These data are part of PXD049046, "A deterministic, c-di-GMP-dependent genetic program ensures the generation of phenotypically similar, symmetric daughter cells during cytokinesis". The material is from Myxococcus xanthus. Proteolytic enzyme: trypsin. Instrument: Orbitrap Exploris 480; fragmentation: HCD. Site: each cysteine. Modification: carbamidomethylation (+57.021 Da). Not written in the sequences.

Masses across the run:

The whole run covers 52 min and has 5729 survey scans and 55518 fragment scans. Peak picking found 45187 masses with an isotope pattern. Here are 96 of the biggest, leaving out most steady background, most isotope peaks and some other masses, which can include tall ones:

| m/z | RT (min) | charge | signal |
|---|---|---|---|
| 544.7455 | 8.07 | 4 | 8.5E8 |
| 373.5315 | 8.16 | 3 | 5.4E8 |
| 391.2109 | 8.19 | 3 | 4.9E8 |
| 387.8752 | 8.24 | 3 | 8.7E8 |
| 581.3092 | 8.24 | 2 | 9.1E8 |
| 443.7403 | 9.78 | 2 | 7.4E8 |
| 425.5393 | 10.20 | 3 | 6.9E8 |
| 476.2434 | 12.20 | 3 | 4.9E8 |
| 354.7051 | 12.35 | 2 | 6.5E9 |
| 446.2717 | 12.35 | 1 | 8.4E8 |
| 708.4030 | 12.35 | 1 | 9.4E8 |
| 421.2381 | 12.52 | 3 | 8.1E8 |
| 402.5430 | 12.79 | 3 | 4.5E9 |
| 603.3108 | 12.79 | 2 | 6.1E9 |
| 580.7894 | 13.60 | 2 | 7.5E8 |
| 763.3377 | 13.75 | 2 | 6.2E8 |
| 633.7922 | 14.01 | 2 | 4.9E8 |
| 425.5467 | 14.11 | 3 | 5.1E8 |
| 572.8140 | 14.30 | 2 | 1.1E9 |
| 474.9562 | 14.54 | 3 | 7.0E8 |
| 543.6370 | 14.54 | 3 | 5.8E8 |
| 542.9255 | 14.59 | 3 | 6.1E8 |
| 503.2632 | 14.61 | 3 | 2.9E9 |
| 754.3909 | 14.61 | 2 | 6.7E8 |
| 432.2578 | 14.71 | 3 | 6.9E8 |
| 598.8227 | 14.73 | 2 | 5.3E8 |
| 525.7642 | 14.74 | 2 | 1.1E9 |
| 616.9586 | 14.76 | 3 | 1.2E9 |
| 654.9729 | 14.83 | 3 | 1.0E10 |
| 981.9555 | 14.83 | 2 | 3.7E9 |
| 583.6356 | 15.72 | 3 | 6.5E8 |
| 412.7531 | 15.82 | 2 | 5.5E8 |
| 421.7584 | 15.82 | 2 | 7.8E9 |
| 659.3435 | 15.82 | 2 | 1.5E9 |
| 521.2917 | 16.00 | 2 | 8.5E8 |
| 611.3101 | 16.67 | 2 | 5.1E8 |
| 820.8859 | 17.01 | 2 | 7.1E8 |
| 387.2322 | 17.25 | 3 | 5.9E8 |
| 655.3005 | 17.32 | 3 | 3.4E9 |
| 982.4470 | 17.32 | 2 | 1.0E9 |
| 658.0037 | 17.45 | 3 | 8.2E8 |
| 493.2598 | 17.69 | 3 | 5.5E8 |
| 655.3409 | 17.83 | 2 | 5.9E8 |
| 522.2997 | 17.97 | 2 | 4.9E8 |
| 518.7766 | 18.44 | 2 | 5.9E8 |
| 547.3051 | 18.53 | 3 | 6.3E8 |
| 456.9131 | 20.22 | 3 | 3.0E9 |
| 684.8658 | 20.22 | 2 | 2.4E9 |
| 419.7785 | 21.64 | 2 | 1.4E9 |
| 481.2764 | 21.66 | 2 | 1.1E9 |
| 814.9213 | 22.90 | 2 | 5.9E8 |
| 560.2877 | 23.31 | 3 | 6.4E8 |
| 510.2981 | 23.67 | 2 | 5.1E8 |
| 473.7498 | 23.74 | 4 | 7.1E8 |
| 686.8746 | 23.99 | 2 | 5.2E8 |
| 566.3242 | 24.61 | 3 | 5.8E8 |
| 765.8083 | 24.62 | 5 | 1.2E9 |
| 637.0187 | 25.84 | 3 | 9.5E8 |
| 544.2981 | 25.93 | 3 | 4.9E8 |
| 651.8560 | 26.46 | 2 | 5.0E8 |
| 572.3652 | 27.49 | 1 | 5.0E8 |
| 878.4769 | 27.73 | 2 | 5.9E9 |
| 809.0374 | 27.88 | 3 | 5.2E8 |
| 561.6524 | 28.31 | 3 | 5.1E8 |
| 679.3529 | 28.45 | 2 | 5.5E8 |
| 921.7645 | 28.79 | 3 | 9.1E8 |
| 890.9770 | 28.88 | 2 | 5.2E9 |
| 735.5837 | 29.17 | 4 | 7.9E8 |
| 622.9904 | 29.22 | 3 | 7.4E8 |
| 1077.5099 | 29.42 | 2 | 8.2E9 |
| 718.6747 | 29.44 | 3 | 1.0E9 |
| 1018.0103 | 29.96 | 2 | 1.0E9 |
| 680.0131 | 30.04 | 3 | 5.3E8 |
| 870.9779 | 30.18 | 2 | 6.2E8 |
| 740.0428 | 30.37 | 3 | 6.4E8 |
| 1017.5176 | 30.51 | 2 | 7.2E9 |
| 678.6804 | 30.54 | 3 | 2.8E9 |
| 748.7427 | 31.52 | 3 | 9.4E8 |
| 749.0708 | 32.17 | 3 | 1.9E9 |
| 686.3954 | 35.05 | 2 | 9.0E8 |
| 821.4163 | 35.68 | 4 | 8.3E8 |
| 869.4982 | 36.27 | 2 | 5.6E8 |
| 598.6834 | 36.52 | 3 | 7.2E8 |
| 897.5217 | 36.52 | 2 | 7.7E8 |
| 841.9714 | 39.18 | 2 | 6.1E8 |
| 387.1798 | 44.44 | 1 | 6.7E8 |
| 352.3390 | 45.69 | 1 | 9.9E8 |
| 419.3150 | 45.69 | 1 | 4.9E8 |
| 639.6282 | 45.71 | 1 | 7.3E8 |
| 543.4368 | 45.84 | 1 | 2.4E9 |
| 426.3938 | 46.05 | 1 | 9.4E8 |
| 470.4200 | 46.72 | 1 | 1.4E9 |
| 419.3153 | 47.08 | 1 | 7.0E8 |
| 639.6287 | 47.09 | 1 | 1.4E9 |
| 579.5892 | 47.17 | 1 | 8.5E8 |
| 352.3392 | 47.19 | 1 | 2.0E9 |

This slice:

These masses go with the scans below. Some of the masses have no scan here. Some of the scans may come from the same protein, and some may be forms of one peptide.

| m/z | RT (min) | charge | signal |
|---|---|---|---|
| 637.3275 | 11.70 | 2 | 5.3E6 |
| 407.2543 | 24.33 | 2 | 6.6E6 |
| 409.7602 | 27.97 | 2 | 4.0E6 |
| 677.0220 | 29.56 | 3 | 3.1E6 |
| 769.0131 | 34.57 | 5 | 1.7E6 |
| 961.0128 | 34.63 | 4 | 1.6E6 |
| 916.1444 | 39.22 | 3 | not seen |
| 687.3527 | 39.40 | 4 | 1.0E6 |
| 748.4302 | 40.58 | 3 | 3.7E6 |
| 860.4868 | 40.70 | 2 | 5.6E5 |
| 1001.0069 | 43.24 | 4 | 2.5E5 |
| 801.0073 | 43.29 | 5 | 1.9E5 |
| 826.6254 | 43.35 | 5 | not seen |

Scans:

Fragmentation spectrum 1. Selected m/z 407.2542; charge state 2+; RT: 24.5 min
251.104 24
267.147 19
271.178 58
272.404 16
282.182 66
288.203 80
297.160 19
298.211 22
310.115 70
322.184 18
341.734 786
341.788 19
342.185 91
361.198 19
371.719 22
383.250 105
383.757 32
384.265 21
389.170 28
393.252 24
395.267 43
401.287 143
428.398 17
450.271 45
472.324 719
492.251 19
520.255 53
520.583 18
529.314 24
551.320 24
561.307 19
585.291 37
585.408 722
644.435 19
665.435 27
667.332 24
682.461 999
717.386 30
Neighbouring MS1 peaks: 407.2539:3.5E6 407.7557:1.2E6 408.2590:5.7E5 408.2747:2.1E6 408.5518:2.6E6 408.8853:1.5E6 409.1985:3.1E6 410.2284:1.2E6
Ranking: {"MPLALIR": 0.99}
Ion assignments: 271.178 y2-NH3, 282.182 int. PLA, 288.203 y2, 298.211 int. LAL, 341.734 y6^2+, 342.185 b3, 384.265 y3-NH3, 395.267 int. PLAL, 401.287 y3, 472.324 y4, 585.408 y5, 665.435 y6-NH3, 682.461 y6

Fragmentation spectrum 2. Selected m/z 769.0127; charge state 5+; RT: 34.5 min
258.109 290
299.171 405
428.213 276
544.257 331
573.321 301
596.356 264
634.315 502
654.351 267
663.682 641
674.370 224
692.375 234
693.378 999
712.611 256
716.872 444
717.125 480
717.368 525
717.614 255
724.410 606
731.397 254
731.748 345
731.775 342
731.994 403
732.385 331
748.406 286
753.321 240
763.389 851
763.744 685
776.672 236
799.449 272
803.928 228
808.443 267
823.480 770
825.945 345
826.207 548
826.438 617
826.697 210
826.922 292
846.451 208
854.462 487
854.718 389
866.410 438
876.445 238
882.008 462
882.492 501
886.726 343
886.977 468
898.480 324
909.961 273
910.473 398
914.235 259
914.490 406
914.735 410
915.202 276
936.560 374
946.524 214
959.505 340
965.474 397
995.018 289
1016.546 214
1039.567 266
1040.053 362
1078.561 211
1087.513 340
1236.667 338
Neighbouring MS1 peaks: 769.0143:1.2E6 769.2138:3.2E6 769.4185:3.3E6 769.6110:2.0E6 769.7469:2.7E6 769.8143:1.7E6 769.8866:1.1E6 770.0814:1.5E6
Ranking: {"VAQELAQLTGHPFVTAPNKFEALAANDALVQAHGALK": 0.90}
Ion assignments: 299.171 b3, 428.213 b4, 596.356 y6, 654.351 y13^2+, 724.410 y7, 823.480 y8, 846.451 y17^2+, 898.480 y26^3+, 936.560 y9, 1236.667 y12

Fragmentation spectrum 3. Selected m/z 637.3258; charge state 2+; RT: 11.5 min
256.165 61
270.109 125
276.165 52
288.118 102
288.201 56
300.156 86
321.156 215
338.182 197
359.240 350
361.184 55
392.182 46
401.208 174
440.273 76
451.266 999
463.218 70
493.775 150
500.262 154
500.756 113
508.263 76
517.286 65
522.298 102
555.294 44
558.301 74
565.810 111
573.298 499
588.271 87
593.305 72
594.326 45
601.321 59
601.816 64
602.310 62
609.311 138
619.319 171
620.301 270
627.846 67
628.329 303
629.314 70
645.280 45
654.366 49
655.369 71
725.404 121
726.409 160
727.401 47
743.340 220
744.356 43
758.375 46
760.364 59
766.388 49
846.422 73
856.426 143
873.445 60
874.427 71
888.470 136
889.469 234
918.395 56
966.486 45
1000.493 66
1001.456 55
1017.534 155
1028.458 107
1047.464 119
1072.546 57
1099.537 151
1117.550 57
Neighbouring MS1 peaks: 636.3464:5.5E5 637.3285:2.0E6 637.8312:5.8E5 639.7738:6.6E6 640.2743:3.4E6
Ranking: {"ASELLGGERGER": 0.99}
Ion assignments: 270.109 b3-H2O, 288.118 b3, 361.184 y3, 401.208 b4, 493.775 y9^2+, 500.262 y4-NH3, 517.286 y4, 558.301 y10^2+, 593.305 y11-NH3^2+, 601.816 y11^2+, 628.329 b7, 743.340 y7-NH3, 760.364 y7, 856.426 y8-NH3, 873.445 y8, 1099.537 b11

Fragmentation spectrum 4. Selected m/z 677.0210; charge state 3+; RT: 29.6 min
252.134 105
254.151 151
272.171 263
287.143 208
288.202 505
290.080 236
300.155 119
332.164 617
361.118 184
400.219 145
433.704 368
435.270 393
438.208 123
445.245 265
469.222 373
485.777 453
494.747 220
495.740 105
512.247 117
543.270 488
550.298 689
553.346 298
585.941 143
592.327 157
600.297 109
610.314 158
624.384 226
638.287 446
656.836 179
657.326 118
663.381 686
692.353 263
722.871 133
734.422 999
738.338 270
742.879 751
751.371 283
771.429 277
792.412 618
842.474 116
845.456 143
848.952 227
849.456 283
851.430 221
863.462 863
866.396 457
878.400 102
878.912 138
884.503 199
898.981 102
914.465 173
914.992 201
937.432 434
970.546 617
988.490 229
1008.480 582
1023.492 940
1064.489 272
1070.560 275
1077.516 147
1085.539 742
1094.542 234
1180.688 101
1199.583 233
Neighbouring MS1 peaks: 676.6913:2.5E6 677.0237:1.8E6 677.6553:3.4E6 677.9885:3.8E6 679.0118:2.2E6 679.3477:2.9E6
Ranking: {"SLMLVTALNPHIGYDNAAK isolated at M+1": 0.90}
Ion assignments: 332.164 b3, 400.219 int. TALN, 445.245 b4, 494.747 y9^2+, 543.270 y10^2+, 600.297 y11^2+, 656.836 y12^2+, 692.353 y13^2+, 738.338 y7, 742.879 y14^2+, 792.412 y15^2+, 848.952 y16^2+, 849.456 y16^2+ iso1, 851.430 y8, 914.465 y17^2+, 988.490 y9, 1085.539 y10, 1199.583 y11

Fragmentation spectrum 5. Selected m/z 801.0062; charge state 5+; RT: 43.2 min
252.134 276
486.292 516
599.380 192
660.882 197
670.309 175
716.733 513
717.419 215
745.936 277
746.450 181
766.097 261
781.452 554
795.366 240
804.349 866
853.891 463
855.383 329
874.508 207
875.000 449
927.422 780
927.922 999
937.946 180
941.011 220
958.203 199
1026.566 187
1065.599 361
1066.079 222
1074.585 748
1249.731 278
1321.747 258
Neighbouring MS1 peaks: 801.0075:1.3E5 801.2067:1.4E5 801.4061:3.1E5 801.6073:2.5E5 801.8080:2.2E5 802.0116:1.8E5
Ranking: {"VHPNDDVNKGQSSNDVFPTAMSVAAVAAITEHVLPELK": 0.90}
Ion assignments: 486.292 y4, 599.380 y5, 660.882 y12^2+, 716.733 y21^3+, 745.936 y14^2+, 781.452 y15^2+, 795.366 b15-H2O^2+, 804.349 b15^2+, 853.891 b16^2+, 874.508 y17^2+, 927.422 b17^2+, 927.922 b17^2+ iso1, 1065.599 y9, 1066.079 y21-NH3^2+, 1074.585 y21^2+, 1249.731 y11

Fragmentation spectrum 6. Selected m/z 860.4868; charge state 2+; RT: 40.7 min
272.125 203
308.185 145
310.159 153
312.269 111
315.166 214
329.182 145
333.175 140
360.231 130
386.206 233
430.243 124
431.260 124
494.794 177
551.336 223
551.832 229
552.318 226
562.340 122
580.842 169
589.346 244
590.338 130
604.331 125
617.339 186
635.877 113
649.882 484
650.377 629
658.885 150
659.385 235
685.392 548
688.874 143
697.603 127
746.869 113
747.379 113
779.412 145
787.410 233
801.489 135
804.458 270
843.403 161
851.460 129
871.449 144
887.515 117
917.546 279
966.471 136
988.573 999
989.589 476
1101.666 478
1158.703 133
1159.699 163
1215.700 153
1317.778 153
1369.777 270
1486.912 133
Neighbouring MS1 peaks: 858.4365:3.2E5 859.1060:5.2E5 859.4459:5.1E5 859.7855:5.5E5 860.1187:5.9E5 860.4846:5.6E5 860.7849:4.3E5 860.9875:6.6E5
Ranking: {"TLPHLLELALGGTAVGTG": 0.99}
Ion assignments: 315.166 y4-H2O, 329.182 int. LGGT, 333.175 y4, 386.206 y5-H2O, 494.794 b9^2+, 551.336 b10^2+, 562.340 b5, 649.882 b13-H2O^2+, 658.885 b13^2+, 659.385 b13^2+ iso1, 685.392 b14-H2O^2+, 804.458 b7, 917.546 b8, 988.573 b9, 1101.666 b10, 1158.703 b11, 1159.699 b11 iso1, 1215.700 b12, 1369.777 b14-H2O

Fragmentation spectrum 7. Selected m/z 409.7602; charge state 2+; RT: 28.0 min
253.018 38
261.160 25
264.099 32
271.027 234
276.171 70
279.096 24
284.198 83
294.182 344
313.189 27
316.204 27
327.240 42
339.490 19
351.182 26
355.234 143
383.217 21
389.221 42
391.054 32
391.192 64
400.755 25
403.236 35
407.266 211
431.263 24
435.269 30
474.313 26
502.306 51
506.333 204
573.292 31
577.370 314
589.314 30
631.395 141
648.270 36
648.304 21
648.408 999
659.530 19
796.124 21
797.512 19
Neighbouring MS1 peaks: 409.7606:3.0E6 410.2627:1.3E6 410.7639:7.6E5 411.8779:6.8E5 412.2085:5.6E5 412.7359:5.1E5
Ranking: {"GLAAVLFK": 0.99}
Ion assignments: 261.160 int. LF, 276.171 y2-H2O, 284.198 int. AVL, 294.182 y2, 313.189 b4, 355.234 int. LAAV, 400.755 prec-H2O^2+, 407.266 y3, 431.263 int. AVLF, 506.333 y4, 577.370 y5, 648.408 y6

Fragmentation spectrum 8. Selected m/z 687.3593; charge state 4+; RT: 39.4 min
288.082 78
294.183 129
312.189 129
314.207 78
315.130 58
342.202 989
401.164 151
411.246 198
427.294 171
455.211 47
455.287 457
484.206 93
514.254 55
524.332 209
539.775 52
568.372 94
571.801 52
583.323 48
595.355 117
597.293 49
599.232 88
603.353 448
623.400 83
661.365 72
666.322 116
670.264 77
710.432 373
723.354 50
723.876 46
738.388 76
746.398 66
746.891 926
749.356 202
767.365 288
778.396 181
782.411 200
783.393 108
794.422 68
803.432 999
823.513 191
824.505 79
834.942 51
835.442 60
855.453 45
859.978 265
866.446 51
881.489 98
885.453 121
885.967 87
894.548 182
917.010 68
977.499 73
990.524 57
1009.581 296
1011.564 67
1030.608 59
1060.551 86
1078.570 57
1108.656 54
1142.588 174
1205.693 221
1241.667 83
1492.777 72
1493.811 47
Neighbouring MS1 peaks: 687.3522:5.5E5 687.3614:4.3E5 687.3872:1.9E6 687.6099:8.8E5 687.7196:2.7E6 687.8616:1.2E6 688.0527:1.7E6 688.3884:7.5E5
Ranking: {"THLQDATPLTLGQEVGGFVAQLDHAK": 0.90}
Ion assignments: 539.775 b10^2+, 571.801 y11^2+, 583.323 y5, 666.322 b6, 749.356 b7-H2O, 767.365 b7, 778.396 y15^2+, 782.411 y7, 834.942 y16^2+, 835.442 y16^2+ iso1, 881.489 y8, 885.453 y17^2+, 977.499 b9, 990.524 y19^2+, 1060.551 b10-H2O, 1078.570 b10, 1142.588 y11, 1241.667 y12
Probable co-eluting peptide: LDILINGDPVDALSVIVHR (3+), giving 342.202 b3, 411.246 y3, 455.287 b4, 524.332 y4, 568.372 b5, 623.400 y5, 710.432 y6, 823.513 y7, 894.548 y8, 1009.581 y9, 1205.693 y11

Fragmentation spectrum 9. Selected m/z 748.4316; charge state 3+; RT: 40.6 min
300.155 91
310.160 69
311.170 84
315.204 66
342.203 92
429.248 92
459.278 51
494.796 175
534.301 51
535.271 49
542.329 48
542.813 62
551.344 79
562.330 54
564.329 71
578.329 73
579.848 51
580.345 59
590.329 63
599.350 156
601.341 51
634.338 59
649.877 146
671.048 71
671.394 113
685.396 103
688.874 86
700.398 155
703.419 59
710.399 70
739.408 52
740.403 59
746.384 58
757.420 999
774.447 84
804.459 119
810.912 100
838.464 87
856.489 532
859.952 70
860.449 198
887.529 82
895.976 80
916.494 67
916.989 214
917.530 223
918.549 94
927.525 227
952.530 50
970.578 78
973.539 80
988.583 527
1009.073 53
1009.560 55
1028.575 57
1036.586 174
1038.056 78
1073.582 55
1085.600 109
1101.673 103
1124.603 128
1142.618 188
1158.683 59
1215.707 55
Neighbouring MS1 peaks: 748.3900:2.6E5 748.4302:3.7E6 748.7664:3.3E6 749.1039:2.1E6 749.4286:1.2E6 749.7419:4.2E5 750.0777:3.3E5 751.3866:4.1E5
Against scan 6, the neutral mass is about 523.31 Da heavier. The peaks in common include that scan's b5, b7, b9, b9^2+, b10, b10^2+, b11 and b12. Moved by the same mass: scan 6's y4 to 856.489 (y9 here).
Ranking: {"TLPHLLELALGGTAVGTGLNAPK": 0.99}
Ion assignments: 315.204 y3, 429.248 y4, 459.278 b8^2+, 494.796 b9^2+, 534.301 y12-H2O^2+, 542.329 y5, 551.344 b10^2+, 562.330 b5, 579.848 b11^2+, 580.345 b11^2+ iso1, 590.329 int. PHLLE, 599.350 y6, 649.877 b13-H2O^2+, 685.396 b14-H2O^2+, 700.398 y7, 739.408 y8-H2O, 740.403 y8-NH3, 757.420 y8, 804.459 b7, 856.489 y9, 927.525 y10, 970.578 b9-H2O, 988.583 b9, 1028.575 y11, 1085.600 y12, 1101.673 b10, 1124.603 y13-H2O, 1142.618 y13, 1158.683 b11, 1215.707 b12

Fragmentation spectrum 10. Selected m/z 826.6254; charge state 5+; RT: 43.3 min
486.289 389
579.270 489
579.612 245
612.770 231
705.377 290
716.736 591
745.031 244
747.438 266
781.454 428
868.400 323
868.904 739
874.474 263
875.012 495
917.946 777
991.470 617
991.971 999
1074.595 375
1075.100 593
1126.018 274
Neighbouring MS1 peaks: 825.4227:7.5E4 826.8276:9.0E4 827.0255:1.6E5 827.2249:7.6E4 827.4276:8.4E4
Against scan 5, the neutral mass is about 128.10 Da heavier. Shared peaks include that scan's y4, y15^2+, y21^2+ and y21^3+. Moved by the same mass, divided by the ion's charge: that scan's b15^2+ to 868.400 (b16^2+ here), b16^2+ to 917.946 (b17^2+ here), b17^2+ to 991.470 (b18^2+ here).
Ranking: {"KVHPNDDVNKGQSSNDVFPTAMSVAAVAAITEHVLPELK": 0.60, "none of these": 0.40}
Ion assignments: 486.289 y4, 579.270 b16^3+, 716.736 y21^3+, 781.454 y15^2+, 868.400 b16^2+, 917.946 b17^2+, 991.470 b18^2+, 991.971 b18^2+ iso1, 1074.595 y21^2+, 1075.100 y21^2+ iso1

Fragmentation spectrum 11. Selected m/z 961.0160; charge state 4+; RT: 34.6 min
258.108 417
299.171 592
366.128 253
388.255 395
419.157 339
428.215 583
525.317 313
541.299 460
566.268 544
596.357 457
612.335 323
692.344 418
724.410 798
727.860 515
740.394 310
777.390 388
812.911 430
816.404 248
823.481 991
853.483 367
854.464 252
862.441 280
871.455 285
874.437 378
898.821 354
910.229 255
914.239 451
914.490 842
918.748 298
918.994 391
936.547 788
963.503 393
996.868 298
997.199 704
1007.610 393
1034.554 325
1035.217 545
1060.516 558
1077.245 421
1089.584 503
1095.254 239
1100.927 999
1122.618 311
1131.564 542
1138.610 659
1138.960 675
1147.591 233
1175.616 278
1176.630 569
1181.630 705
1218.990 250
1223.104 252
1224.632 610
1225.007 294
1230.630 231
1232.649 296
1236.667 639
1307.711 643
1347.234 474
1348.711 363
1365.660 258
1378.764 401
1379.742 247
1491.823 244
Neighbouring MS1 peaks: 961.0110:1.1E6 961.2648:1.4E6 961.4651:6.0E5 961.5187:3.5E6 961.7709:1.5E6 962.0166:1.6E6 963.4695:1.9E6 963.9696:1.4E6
The same neutral mass as scan 2, in a different charge state and at about the same time. Shared peaks include scan 2's b3, b4, y6, y7, y8, y9 and y12.
Ranking: {"VAQELAQLTGHPFVTAPNKFEALAANDALVQAHGALK": 0.99}
Ion assignments: 258.108 int. QE, 299.171 b3, 388.255 y4, 428.215 b4, 525.317 y5, 541.299 b5, 596.357 y6, 612.335 b6, 724.410 y7, 740.394 b7, 823.481 y8, 853.483 b8, 936.547 y9, 996.868 y29^3+, 997.199 y29^3+ iso1, 1007.610 y10, 1034.554 y30^3+, 1077.245 y31^3+, 1089.584 y21^2+, 1100.927 y32^3+, 1122.618 y11, 1131.564 b11-NH3, 1138.610 y33^3+, 1175.616 b22^2+, 1181.630 y34^3+, 1236.667 y12, 1307.711 y13, 1347.234 y26^2+, 1378.764 y14, 1491.823 b14

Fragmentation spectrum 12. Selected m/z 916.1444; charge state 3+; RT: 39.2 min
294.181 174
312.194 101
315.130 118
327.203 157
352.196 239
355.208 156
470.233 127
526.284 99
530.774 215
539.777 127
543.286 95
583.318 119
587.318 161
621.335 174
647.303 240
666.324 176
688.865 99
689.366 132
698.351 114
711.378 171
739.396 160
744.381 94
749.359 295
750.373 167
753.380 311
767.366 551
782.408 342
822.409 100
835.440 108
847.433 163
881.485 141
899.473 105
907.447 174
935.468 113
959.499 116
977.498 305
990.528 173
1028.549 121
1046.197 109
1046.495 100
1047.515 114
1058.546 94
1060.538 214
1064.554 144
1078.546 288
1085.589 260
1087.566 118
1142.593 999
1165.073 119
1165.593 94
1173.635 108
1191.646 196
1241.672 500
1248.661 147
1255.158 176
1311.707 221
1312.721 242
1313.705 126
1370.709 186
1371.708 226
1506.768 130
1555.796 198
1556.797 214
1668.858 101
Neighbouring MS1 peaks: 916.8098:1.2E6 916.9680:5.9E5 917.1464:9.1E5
The same neutral mass as scan 8, at another charge and at about the same time. Shared peaks include scan 8's b10, b10^2+, y5, y7, y8, y11, y12 and y19^2+.
Ranking: {"THLQDATPLTLGQEVGGFVAQLDHAK": 0.99}
Ion assignments: 315.130 int. QDA, 352.196 b3, 355.208 y3, 470.233 y4, 530.774 b10-H2O^2+, 539.777 b10^2+, 543.286 y10^2+, 583.318 y5, 587.318 b11-H2O^2+, 621.335 y12^2+, 666.324 b6, 688.865 b13^2+, 689.366 b13^2+ iso1, 711.378 y6, 744.381 b14-H2O^2+, 749.359 b7-H2O, 753.380 b14^2+, 767.366 b7, 782.408 y7, 822.409 b16-H2O^2+, 881.485 y8, 959.499 b9-H2O, 977.498 b9, 990.528 y19^2+, 1028.549 y9, 1060.538 b10-H2O, 1078.546 b10, 1085.589 y10, 1142.593 y11, 1173.635 b11-H2O, 1191.646 b11, 1241.672 y12, 1248.661 b12, 1370.709 y13, 1371.708 y13 iso1, 1555.796 y15, 1556.797 y15 iso1, 1668.858 y16

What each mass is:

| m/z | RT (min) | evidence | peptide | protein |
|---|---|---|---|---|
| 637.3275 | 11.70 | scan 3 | ASELLGGERGER | fumC |
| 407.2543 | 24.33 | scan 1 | MPLALIR | fumC |
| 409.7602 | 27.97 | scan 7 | GLAAVLFK | fumC |
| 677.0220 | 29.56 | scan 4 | SLMLVTALNPHIGYDNAAK isolated at M+1 | fumC |
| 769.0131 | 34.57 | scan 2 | VAQELAQLTGHPFVTAPNKFEALAANDALVQAHGALK | fumC |
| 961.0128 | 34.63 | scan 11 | VAQELAQLTGHPFVTAPNKFEALAANDALVQAHGALK | fumC |
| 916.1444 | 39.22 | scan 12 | THLQDATPLTLGQEVGGFVAQLDHAK | fumC |
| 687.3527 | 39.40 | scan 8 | THLQDATPLTLGQEVGGFVAQLDHAK | fumC |
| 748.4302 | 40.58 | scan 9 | TLPHLLELALGGTAVGTGLNAPK | fumC |
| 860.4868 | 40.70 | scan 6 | TLPHLLELALGGTAVGTG | fumC |
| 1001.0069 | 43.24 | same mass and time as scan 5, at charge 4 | VHPNDDVNKGQSSNDVFPTAMSVAAVAAITEHVLPELK | fumC |
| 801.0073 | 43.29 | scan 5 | VHPNDDVNKGQSSNDVFPTAMSVAAVAAITEHVLPELK | fumC |
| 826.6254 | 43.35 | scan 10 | KVHPNDDVNKGQSSNDVFPTAMSVAAVAAITEHVLPELK (uncertain) | fumC, if the peptide is right |

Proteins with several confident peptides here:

- Scans 1, 2, 3, 4, 5, 6, 7, 8, 9, 11 and 12: 9 peptides of Fumarate hydratase class II (fumC, P95331). These scans cover residues 42-48, 116-127, 130-167, 189-214, 220-242, 248-292 and 407-425 of its 466 residues. Scan 10 may belong here too.